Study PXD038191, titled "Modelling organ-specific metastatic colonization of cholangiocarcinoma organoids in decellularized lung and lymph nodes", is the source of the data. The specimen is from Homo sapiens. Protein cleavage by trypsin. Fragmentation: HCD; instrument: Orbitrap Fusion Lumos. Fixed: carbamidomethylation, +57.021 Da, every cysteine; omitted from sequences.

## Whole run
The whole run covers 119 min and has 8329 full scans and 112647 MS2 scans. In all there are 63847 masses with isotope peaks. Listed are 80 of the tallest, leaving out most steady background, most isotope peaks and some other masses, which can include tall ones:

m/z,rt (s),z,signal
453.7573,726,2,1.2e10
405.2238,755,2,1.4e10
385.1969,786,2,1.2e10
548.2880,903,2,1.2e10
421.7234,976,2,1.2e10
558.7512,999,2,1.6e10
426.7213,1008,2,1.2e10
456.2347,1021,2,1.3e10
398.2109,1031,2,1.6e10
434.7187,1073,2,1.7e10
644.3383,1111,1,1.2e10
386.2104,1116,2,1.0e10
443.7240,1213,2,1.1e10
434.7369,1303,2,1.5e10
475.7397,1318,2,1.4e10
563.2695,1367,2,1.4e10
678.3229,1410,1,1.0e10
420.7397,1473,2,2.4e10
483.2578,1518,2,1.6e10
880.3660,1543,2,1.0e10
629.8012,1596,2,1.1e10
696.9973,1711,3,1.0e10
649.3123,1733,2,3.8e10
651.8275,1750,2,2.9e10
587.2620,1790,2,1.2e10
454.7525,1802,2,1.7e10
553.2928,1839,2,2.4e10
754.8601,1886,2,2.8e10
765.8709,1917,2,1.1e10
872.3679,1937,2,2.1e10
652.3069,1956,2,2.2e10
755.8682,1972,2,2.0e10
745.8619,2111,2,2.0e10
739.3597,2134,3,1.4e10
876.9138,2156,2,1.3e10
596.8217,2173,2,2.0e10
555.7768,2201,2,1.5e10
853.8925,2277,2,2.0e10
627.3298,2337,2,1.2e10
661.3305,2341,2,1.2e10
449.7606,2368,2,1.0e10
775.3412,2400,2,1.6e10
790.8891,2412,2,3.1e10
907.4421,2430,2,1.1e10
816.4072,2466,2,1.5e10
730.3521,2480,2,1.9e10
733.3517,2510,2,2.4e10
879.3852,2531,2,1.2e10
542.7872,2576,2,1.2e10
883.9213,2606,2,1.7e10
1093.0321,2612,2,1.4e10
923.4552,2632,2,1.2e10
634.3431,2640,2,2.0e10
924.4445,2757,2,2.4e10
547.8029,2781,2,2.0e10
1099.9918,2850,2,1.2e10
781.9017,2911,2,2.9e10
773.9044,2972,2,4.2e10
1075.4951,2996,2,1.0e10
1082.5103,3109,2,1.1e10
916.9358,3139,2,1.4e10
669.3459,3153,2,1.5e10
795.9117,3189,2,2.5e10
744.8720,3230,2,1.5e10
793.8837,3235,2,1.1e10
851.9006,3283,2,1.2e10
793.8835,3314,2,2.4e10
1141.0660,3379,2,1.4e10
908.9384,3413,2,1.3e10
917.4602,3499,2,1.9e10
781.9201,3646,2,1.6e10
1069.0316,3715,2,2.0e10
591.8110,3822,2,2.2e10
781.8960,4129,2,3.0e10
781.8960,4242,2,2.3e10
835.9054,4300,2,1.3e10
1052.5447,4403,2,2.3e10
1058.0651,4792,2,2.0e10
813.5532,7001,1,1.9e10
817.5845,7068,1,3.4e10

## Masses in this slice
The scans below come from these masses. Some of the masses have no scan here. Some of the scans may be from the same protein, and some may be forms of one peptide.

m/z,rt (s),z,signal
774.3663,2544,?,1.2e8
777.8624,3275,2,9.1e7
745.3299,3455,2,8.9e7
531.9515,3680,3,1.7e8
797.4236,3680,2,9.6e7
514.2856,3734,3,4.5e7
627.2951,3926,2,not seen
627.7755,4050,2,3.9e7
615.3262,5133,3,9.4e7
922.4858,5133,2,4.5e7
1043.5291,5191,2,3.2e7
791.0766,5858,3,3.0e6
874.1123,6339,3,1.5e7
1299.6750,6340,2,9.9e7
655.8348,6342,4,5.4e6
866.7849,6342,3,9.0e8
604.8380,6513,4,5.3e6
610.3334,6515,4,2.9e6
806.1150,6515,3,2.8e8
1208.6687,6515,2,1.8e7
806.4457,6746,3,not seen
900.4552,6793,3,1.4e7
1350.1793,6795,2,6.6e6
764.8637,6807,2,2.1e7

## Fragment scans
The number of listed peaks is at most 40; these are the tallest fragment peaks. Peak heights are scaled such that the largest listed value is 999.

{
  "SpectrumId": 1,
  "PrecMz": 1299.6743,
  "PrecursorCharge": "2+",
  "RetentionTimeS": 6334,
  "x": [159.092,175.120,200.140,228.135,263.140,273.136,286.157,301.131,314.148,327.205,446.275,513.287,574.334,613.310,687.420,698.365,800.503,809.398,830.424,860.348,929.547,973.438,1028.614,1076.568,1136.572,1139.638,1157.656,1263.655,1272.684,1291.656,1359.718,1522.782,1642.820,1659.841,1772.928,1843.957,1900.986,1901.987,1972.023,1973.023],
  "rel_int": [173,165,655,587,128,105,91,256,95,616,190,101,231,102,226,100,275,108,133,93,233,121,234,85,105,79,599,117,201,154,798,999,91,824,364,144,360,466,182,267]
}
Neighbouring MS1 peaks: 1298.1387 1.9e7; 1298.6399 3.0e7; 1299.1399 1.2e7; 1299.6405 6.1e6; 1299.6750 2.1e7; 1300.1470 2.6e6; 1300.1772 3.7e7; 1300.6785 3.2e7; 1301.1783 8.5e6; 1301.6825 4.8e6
Sequence: NLVWNAGALHYSDEVEIIQGLTR
Estimated confidence: very high
Source protein: Collagen alpha-1(VI) chain (COL6A1, P12109)
Marked peaks: 1522.78 = y13, 1659.84 = y14, 1359.72 = y12, 200.14 = a2, 327.21 = b3, 1157.66 = y10, 228.14 = b2, 1901.99 = y17 M+1, 1772.93 = y15, 1900.99 = y17, 800.50 = y7, 1973.02 = y18 M+1, 301.13 = internal-WN, 1028.61 = y9, 929.55 = y8, 574.33 = y5, 687.42 = y6, 1272.68 = y11, 446.28 = y4, 1972.02 = y18, 159.09 = immonium W, 175.12 = y1, 1843.96 = y16, 830.42 = y14++, 809.40 = b8-NH3, 273.14 = internal-WN-CO, 1136.57 = y20++, 513.29 = b4, 698.37 = b6, 314.15 = internal-NAGA, 1642.82 = y14-NH3, 286.16 = internal-VW, 1076.57 = b10, 1139.64 = y10-H2O

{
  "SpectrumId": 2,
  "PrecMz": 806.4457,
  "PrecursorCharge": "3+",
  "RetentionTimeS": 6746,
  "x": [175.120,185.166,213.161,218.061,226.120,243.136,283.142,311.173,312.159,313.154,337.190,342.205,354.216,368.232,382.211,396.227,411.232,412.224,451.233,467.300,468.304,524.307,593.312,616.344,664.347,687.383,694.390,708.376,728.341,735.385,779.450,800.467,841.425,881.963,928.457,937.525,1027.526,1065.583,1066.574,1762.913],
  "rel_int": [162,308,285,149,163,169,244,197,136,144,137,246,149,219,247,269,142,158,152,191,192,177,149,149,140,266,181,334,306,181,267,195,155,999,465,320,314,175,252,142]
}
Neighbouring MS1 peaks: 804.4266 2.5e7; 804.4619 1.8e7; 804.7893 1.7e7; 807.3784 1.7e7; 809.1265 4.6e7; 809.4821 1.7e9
Sequence: VLELSIPASAEQIQ(+0.98)HLAGAIAER
Estimated confidence: low
Lower-ranked matches: VLELSIPASAEQ(+0.98)IQHLAGAIAER - low
Source protein: Laminin subunit beta-2 (LAMB2, P55268)
Marked peaks (top candidate): 881.96 = y17++, 937.53 = y9, 185.17 = a2, 213.16 = b2, 687.38 = y7, 1066.57 = y10, 342.21 = b3, 800.47 = y8, 524.31 = b5-H2O, 175.12 = y1, 451.23 = internal-Q(+0.98)HLA, 616.34 = y6, 1762.91 = y17

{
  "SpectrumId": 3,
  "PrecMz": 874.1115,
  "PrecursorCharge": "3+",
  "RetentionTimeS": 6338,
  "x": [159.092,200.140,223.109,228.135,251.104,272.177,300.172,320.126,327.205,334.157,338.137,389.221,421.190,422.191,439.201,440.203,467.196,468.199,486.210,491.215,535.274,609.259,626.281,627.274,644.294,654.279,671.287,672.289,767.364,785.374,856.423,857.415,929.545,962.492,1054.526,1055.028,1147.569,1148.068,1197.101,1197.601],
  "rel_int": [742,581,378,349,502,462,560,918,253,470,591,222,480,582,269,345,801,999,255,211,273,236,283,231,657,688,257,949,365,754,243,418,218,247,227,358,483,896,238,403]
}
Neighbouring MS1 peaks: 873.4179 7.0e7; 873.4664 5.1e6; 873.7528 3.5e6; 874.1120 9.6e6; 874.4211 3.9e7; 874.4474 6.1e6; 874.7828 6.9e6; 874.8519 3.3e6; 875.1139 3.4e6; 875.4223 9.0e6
Sequence: NLVWNAGALHYSDEVEIIQGLTR with a sodium ion in place of a proton (+21.982 Da) (unlocalised)
Estimated confidence: low
Source protein: Collagen alpha-1(VI) chain (COL6A1, P12109), if the peptide is right
Marked peaks: 1148.07 = y20++ M+1, 159.09 = immonium W, 200.14 = a2, 1147.57 = y20++, 1197.60 = y21++ M+1, 1055.03 = y19++ M+1, 228.14 = b2, 327.21 = b3, 1197.10 = y21++, 1054.53 = y19++, 929.55 = y8

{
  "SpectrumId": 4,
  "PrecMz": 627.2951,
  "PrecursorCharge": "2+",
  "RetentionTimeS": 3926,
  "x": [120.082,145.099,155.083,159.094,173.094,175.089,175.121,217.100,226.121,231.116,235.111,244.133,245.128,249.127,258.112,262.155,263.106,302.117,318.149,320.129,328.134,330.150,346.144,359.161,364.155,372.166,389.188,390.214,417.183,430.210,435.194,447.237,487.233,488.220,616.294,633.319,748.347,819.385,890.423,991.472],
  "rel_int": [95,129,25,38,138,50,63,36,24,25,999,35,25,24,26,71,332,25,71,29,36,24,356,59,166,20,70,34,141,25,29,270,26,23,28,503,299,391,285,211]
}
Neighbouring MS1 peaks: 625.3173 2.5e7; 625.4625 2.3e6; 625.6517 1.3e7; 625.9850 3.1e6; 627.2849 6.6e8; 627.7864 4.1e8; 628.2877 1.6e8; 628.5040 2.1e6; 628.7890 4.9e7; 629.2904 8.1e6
Sequence: N(+0.98)FTAADWGQSR
Estimated confidence: high
Source protein: Collagen alpha-1(VI) chain (COL6A1, P12109)
Marked peaks: 235.11 = a2, 633.32 = y5, 819.39 = y7, 346.14 = b3-H2O, 263.11 = b2, 748.35 = y6, 890.42 = y8, 447.24 = y4, 991.47 = y9, 364.16 = b3, 417.18 = b4-H2O, 173.09 = internal-TA, 145.10 = internal-TA-CO, 120.08 = immonium F, 262.16 = y2, 175.12 = y1, 359.16 = internal-TAAD, 159.09 = immonium W, 244.13 = internal-TAA, 390.21 = y3, 435.19 = b4, 616.29 = y5-NH3, 258.11 = internal-AAD, 487.23 = y9-H2O++, 231.12 = internal-FT-H2O, 302.12 = internal-DW, 155.08 = internal-TA-H2O, 245.13 = y2-NH3, 430.21 = y4-NH3, 249.13 = internal-FT, 226.12 = internal-TAA-H2O, 488.22 = b5-H2O

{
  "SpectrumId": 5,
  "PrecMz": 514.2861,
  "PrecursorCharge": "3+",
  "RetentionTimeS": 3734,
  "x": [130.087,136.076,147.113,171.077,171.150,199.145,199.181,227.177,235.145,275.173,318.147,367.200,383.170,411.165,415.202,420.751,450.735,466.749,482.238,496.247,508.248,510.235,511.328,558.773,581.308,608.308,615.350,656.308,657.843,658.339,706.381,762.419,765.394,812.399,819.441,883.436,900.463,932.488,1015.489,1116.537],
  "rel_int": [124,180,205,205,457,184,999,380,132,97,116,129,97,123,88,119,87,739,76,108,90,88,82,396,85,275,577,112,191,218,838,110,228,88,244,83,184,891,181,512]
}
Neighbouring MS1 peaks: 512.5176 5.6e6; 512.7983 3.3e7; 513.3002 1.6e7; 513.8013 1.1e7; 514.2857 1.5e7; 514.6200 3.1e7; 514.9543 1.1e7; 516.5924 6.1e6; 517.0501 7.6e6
Sequence: LIVVTDGHPLEGYK
Estimated confidence: very high
Source protein: Collagen alpha-1(VI) chain (COL6A1, P12109)
Marked peaks: 199.18 = a2, 706.38 = y6, 1116.54 = y10, 171.15 = internal-VV-CO, 558.77 = y10++, 227.18 = b2, 608.31 = y11++, 658.34 = y12++ M+1, 147.11 = y1, 657.84 = y12++, 900.46 = y8, 199.15 = internal-VV, 1015.49 = y9, 136.08 = immonium Y, 367.20 = y3, 130.09 = y1-NH3, 411.17 = internal-TDGH, 496.25 = y4, 508.25 = y9++, 450.74 = y8++, 883.44 = y8-NH3

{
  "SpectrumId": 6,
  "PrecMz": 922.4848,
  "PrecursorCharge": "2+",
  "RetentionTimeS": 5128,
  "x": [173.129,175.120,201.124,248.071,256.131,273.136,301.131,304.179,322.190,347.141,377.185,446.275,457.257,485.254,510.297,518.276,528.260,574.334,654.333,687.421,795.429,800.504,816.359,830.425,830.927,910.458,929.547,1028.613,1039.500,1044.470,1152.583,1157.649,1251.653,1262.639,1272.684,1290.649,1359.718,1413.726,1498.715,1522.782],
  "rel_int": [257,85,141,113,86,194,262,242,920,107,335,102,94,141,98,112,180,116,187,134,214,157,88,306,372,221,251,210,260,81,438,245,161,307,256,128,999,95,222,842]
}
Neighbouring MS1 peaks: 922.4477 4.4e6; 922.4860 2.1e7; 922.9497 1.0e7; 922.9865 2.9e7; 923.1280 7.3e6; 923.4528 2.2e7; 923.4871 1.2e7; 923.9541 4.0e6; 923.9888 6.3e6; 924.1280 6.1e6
Against scan 1, the neutral mass is about 754.38 Da lighter. The peaks in common include scan 1's y7, y8, y9, y10, y11, y12, y13 and y14++. Moved by the same mass: scan 1's b10 to 322.19 (b3 here).
Sequence: ALHYSDEVEIIQGLTR
Estimated confidence: very high
Source protein: Collagen alpha-1(VI) chain (COL6A1, P12109)
Marked peaks: 1359.72 = y12, 322.19 = b3, 1522.78 = y13, 830.93 = y14++ M+1, 830.43 = y14++, 301.13 = internal-HY, 1272.68 = y11, 929.55 = y8, 1157.65 = y10, 304.18 = b3-H2O, 1028.61 = y9, 273.14 = internal-HY-CO, 800.50 = y7, 485.25 = b4, 687.42 = y6, 574.33 = y5, 446.28 = y4, 457.26 = a4, 816.36 = b7, 175.12 = y1, 1044.47 = b9

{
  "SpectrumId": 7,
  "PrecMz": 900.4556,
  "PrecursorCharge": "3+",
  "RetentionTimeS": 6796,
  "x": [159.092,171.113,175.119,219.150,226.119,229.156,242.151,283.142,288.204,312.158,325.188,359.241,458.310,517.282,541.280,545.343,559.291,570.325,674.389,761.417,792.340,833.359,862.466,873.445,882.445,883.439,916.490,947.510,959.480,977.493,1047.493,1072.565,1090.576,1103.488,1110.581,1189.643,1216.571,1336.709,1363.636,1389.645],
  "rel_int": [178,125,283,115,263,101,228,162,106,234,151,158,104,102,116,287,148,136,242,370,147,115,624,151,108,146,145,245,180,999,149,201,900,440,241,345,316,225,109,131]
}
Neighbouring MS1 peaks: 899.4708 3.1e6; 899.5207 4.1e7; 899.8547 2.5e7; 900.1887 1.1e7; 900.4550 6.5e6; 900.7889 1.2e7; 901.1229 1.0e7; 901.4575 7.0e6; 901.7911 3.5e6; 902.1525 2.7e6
Sequence: AVAFQDCPVDLFFVLDTSESVALR
Estimated confidence: very high
Source protein: Collagen alpha-1(VI) chain (COL6A1, P12109)
Marked peaks: 977.49 = y9, 1090.58 = y10, 862.47 = y8, 1103.49 = b10, 761.42 = y7, 1189.64 = y11, 1216.57 = b11, 545.34 = y5, 175.12 = y1, 674.39 = y6, 312.16 = internal-PVD, 242.15 = b3, 1336.71 = y12, 1072.57 = y10-H2O, 959.48 = y9-H2O, 359.24 = y3, 792.34 = b7, 171.11 = b2, 1363.64 = b12, 288.20 = y2, 458.31 = y4, 517.28 = b5

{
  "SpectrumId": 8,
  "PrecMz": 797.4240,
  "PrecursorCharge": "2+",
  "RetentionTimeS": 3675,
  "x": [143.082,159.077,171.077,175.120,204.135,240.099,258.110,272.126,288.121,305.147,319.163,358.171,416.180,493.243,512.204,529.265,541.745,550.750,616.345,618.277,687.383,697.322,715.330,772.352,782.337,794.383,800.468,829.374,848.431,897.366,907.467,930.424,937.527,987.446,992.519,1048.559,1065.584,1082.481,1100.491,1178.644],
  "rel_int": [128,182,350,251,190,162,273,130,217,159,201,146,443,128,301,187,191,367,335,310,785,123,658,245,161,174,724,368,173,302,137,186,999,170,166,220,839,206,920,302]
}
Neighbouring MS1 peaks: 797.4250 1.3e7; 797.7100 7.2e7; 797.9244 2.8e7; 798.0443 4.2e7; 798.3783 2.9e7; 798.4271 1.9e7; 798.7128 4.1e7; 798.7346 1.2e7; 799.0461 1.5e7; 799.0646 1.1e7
Sequence: SAEQIQHLAGAIAER
Estimated confidence: very high
Source protein: Laminin subunit beta-2 (LAMB2, P55268)
Marked peaks: 937.53 = y9, 1065.58 = y10, 687.38 = y7, 800.47 = y8, 416.18 = b4, 616.35 = y6, 258.11 = internal-EQ, 175.12 = y1, 1048.56 = y10-NH3, 288.12 = b3, 529.27 = b5, 159.08 = b2, 794.38 = b7, 240.10 = internal-EQ-H2O, 358.17 = y3-NH3, 907.47 = b8

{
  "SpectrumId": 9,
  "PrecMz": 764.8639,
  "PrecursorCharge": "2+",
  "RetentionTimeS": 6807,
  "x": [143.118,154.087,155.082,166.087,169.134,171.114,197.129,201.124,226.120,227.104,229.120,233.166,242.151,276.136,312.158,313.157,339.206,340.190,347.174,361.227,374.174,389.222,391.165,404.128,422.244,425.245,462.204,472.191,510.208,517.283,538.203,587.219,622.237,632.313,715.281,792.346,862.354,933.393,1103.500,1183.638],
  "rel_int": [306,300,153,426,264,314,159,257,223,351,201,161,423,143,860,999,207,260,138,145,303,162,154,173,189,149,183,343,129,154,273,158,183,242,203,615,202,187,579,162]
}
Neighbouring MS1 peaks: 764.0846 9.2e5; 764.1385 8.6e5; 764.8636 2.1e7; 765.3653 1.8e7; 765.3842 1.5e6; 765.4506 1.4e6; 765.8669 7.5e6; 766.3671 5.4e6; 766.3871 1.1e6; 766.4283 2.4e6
Compared with scan 7, this peptide measures about 1170.63 Da lighter. Shared peaks include scan 7's b2, b3, b5, b7 and b10.
Sequence: AVAFQDCPVDLFF
Estimated confidence: very high
Source protein: Collagen alpha-1(VI) chain (COL6A1, P12109)
Marked peaks: 313.16 = y2, 312.16 = internal-PVD, 792.35 = b7, 1103.50 = b10, 166.09 = y1, 242.15 = b3, 472.19 = internal-DCPV, 171.11 = b2, 143.12 = a2, 632.31 = b6, 462.20 = internal-AFQD, 404.13 = internal-QDC, 389.22 = b4, 391.17 = internal-FQD, 517.28 = b5, 425.25 = internal-PVDL, 361.23 = a4, 347.17 = internal-AFQ

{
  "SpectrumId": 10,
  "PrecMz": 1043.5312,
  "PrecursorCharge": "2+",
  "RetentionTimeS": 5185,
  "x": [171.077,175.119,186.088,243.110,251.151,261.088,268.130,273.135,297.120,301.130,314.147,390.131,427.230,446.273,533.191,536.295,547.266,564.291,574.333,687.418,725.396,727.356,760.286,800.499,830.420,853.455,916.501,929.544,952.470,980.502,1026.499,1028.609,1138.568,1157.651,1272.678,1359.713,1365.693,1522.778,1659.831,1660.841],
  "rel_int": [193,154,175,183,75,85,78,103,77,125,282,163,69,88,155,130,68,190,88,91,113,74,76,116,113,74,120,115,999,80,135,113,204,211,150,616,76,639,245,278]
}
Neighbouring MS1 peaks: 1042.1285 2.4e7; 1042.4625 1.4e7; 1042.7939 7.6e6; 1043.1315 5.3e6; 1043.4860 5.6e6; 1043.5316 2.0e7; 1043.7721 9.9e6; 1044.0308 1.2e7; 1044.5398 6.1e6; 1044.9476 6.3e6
Compared with scan 6, the neutral mass is about 242.09 Da heavier. Recurring here: scan 6's y7, y8, y9, y10, y11, y12, y13 and y14++. Moved by the same mass: scan 6's b3 to 564.29 (b6 here), b4 to 727.36 (b7 here).
Sequence: NAGALHYSDEVEIIQGLTR
Estimated confidence: very high
Source protein: Collagen alpha-1(VI) chain (COL6A1, P12109)
Marked peaks: 1522.78 = y13, 1359.71 = y12, 314.15 = b4, 1660.84 = y14 M+1, 1659.83 = y14, 1157.65 = y10, 564.29 = b6, 243.11 = b3, 186.09 = b2, 175.12 = y1, 1272.68 = y11, 536.30 = a6, 301.13 = internal-HY, 800.50 = y7, 929.54 = y8, 830.42 = y14++, 1028.61 = y9, 273.14 = internal-HY-CO, 687.42 = y6, 574.33 = y5, 446.27 = y4, 297.12 = b4-NH3, 251.15 = internal-LH, 727.36 = b7, 427.23 = b5, 547.27 = b6-NH3

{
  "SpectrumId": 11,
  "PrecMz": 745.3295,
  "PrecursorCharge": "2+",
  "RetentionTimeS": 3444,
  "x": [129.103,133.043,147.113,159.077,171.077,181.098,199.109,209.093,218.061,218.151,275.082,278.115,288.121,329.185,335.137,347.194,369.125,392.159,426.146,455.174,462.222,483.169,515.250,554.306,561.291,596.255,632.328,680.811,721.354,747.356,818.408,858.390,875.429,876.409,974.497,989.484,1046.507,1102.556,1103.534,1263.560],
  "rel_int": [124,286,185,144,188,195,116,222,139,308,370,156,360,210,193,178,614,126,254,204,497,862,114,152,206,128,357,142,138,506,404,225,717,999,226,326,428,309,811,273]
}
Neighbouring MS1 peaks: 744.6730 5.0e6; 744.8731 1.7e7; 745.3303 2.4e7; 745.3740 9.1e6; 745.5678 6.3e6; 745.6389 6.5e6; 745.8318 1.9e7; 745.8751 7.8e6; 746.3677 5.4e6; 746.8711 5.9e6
Sequence: EPCGGLEDAVN(+0.98)EAK
Estimated confidence: very high
Source protein: Collagen alpha-1(VI) chain (COL6A1, P12109)
Marked peaks: 483.17 = b5-H2O, 1103.53 = y11, 369.13 = b3-H2O, 747.36 = y7, 462.22 = y4, 1046.51 = y10, 275.08 = internal-CGG, 632.33 = y6, 989.48 = y9, 218.15 = y2, 133.04 = immonium C(cam), 1263.56 = y12, 426.15 = b4-H2O, 858.39 = y8-H2O, 209.09 = b2-H2O, 329.19 = y3-H2O, 561.29 = y5, 147.11 = y1, 347.19 = y3, 680.81 = y13++, 218.06 = internal-CG, 596.26 = b6-H2O, 129.10 = y1-H2O, 199.11 = a2

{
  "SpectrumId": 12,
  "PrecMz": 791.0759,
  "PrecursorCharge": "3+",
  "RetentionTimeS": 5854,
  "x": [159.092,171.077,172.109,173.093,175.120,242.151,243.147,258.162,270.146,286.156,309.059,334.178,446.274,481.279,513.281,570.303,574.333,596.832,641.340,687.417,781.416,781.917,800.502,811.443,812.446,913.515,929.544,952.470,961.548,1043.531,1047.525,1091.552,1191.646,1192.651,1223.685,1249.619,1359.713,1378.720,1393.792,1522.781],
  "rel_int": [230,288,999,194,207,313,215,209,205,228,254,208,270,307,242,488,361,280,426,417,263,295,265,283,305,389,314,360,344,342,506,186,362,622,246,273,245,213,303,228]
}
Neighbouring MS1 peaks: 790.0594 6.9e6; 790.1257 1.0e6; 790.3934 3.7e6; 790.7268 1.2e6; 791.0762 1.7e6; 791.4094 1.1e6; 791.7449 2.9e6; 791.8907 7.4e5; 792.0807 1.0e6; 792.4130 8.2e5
Against scan 1, this peptide measures about 227.13 Da lighter. Shared peaks include scan 1's y1, y4, y5, y6, y7, y8, y12 and y13. Shifted by that mass: that scan's b4 to 286.16 (b2 here).
Sequence: VWNAGALHYSDEVEIIQGLTR
Estimated confidence: high
Source protein: Collagen alpha-1(VI) chain (COL6A1, P12109)
Marked peaks: 687.42 = y6, 574.33 = y5, 1043.53 = y19++, 929.54 = y8, 242.15 = internal-GAL, 446.27 = y4, 800.50 = y7, 1359.71 = y12, 159.09 = immonium W, 286.16 = b2, 1522.78 = y13, 258.16 = a2, 175.12 = y1

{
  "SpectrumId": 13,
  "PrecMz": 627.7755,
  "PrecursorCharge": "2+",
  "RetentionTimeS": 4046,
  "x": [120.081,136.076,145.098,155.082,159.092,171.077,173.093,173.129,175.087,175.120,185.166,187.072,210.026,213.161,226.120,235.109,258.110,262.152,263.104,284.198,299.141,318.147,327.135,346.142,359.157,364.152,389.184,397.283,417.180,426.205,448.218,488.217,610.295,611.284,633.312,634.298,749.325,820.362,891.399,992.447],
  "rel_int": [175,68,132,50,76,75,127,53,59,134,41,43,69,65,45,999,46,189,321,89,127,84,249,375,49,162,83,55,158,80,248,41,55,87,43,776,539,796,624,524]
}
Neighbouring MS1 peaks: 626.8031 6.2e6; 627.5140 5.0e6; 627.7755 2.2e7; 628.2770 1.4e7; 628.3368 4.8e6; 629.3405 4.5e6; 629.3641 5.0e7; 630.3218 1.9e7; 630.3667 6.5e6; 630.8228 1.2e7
Relative to scan 4, the neutral mass is about 0.96 Da heavier. The peaks in common include scan 4's b2, b3, y1 and y2. Moved by the same mass: scan 4's y6 to 749.33, y7 to 820.36, y8 to 891.40, y9 to 992.45.
Sequence: N(+0.98)FTAADWGQ(+0.98)SR
Estimated confidence: very high
Source protein: Collagen alpha-1(VI) chain (COL6A1, P12109)
Marked peaks: 235.11 = a2, 820.36 = y7, 634.30 = y5, 891.40 = y8, 749.33 = y6, 992.45 = y9, 346.14 = b3-H2O, 263.10 = b2, 448.22 = y4, 262.15 = y2, 120.08 = immonium F, 364.15 = b3, 417.18 = b4-H2O, 175.12 = y1, 145.10 = internal-TA-CO, 173.09 = internal-TA, 159.09 = immonium W, 155.08 = internal-TA-H2O, 359.16 = internal-TAAD, 258.11 = internal-AAD, 187.07 = internal-AD, 488.22 = b5-H2O

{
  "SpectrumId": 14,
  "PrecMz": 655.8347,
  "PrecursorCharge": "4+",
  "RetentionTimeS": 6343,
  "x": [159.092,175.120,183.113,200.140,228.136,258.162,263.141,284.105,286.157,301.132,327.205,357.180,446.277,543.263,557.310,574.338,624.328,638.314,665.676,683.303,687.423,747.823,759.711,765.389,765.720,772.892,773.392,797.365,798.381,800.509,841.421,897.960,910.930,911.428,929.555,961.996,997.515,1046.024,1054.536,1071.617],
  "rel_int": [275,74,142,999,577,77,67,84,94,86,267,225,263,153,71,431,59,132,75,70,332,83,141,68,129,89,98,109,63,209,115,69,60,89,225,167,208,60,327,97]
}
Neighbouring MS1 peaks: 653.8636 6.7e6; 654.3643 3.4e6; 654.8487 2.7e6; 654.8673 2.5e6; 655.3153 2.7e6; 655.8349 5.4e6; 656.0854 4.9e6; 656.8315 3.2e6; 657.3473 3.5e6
Compared with scan 1, the neutral mass is about 21.98 Da heavier. Shared peaks include scan 1's b2, b3, y1, y4, y5, y6, y7 and y8. Moved by the same mass, divided by the ion's charge: that scan's y14++ to 841.42.
Sequence: NLVWNAGALHYSDEVEIIQGLTR + a sodium ion in place of a proton (+21.982 Da) (site open)
Estimated confidence: high
Source protein: Collagen alpha-1(VI) chain (COL6A1, P12109)
Marked peaks: 200.14 = a2, 228.14 = b2, 574.34 = y5, 687.42 = y6, 1054.54 = y19++, 159.09 = immonium W, 327.21 = b3, 446.28 = y4, 929.56 = y8, 800.51 = y7, 997.52 = y18++, 962.00 = y17++, 765.72 = y20+++ M+1, 841.42 = y14++, 773.39 = y13++ M+1, 286.16 = internal-VW, 911.43 = b16++ M+1, 772.89 = y13++, 301.13 = internal-WN, 258.16 = y2-H2O, 175.12 = y1, 557.31 = y5-NH3, 897.96 = y15++, 765.39 = y20+++, 910.93 = b16++, 1046.02 = y19-NH3++

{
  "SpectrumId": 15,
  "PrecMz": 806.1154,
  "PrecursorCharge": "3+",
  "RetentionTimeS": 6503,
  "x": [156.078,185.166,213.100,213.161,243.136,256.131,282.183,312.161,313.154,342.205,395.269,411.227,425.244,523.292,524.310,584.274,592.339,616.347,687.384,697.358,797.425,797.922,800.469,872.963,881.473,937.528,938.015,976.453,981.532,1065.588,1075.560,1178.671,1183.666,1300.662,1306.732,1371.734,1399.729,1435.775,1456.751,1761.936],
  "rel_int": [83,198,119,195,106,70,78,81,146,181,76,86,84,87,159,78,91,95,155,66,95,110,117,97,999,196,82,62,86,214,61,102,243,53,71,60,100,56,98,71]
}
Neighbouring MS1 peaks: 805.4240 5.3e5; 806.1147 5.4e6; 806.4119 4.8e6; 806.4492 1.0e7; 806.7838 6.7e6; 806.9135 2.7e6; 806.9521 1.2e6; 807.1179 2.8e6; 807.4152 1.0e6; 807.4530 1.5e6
Relative to scan 8, the neutral mass is about 822.49 Da heavier. Shared peaks include that scan's y6, y7, y8, y9 and y10.
Sequence: VLELSIPASAEQIQHLAGAIAER
Estimated confidence: very high
Source protein: Laminin subunit beta-2 (LAMB2, P55268)
Marked peaks: 881.47 = y17++, 1065.59 = y10, 185.17 = a2, 937.53 = y9, 213.16 = b2, 342.21 = b3, 524.31 = b5-H2O, 687.38 = y7, 800.47 = y8, 797.92 = y15++ M+1, 243.14 = internal-LE, 1178.67 = y11, 872.96 = y17-NH3++, 797.43 = y15++, 616.35 = y6, 981.53 = y19++, 938.02 = y18++, 584.27 = internal-PASAEQ, 282.18 = internal-IPA, 1761.94 = y17, 1306.73 = y12, 256.13 = internal-PAS, 1435.78 = y13

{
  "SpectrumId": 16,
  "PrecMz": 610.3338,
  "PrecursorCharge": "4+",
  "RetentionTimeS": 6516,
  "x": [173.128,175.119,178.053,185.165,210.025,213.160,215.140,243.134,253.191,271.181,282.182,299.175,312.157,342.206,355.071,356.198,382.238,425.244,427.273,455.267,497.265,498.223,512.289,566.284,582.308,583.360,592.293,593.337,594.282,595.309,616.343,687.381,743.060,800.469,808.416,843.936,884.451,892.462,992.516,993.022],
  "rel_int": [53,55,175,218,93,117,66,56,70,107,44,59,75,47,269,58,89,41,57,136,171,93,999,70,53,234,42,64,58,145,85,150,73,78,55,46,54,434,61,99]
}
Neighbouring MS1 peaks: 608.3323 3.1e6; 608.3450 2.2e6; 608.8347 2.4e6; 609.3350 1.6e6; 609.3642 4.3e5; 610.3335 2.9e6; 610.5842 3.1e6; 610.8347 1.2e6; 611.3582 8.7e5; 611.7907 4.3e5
Sequence: VLELSIPASAEQIQHLAGAIAER + a sodium ion in place of a proton (+21.982 Da) (site open)
Estimated confidence: low
Source protein: Laminin subunit beta-2 (LAMB2, P55268), if the peptide is right
Marked peaks: 892.46 = y17++, 185.17 = a2, 687.38 = y7, 595.31 = y17+++, 213.16 = b2, 993.02 = y19++ M+1, 616.34 = y6, 800.47 = y8, 992.52 = y19++, 808.42 = y15++, 175.12 = y1, 342.21 = b3, 843.94 = y16++, 282.18 = internal-IPA

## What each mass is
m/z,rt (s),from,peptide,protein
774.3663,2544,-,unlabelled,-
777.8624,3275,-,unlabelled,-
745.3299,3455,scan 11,EPCGGLEDAVN(+0.98)EAK,COL6A1
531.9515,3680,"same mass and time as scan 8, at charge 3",SAEQIQHLAGAIAER,LAMB2
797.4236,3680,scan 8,SAEQIQHLAGAIAER,LAMB2
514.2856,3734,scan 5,LIVVTDGHPLEGYK,COL6A1
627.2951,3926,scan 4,N(+0.98)FTAADWGQSR,COL6A1
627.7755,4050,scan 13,N(+0.98)FTAADWGQ(+0.98)SR,COL6A1
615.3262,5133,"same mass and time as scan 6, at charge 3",ALHYSDEVEIIQGLTR,COL6A1
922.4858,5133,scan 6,ALHYSDEVEIIQGLTR,COL6A1
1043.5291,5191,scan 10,NAGALHYSDEVEIIQGLTR,COL6A1
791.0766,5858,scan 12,VWNAGALHYSDEVEIIQGLTR,COL6A1
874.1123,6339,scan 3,"NLVWNAGALHYSDEVEIIQGLTR plus a sodium ion in place of a proton (+21.982 Da), site not determined (only a guess)","COL6A1, if the peptide is right"
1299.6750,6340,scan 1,NLVWNAGALHYSDEVEIIQGLTR,COL6A1
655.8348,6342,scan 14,"NLVWNAGALHYSDEVEIIQGLTR plus a sodium ion in place of a proton (+21.982 Da), site not determined",COL6A1
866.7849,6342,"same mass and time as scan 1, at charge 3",NLVWNAGALHYSDEVEIIQGLTR,COL6A1
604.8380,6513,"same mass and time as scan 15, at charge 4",VLELSIPASAEQIQHLAGAIAER,LAMB2
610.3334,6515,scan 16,VLELSIPASAEQIQHLAGAIAER + a sodium ion in place of a proton (+21.982 Da) (site open) (only a guess),"LAMB2, if the peptide is right"
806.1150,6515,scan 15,VLELSIPASAEQIQHLAGAIAER,LAMB2
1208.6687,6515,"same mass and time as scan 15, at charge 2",VLELSIPASAEQIQHLAGAIAER,LAMB2
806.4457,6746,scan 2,VLELSIPASAEQIQ(+0.98)HLAGAIAER (site uncertain),LAMB2
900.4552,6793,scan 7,AVAFQDCPVDLFFVLDTSESVALR,COL6A1
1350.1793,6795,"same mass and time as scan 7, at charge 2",AVAFQDCPVDLFFVLDTSESVALR,COL6A1
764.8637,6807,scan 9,AVAFQDCPVDLFF,COL6A1

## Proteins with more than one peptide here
- Scans 1, 4, 5, 6, 7, 9, 10, 11, 12, 13 and 14: 9 peptides of Collagen alpha-1(VI) chain (COL6A1, P12109). These scans cover residues 28-51, 83-105, 153-180 and 212-222 of its 1028 residues. Scan 3 may belong here too.
- Scans 2, 8 and 15: 2 peptides of Laminin subunit beta-2 (LAMB2, P55268). These scans cover residues 1540-1562 of its 1798 residues. Scan 16 may belong here too.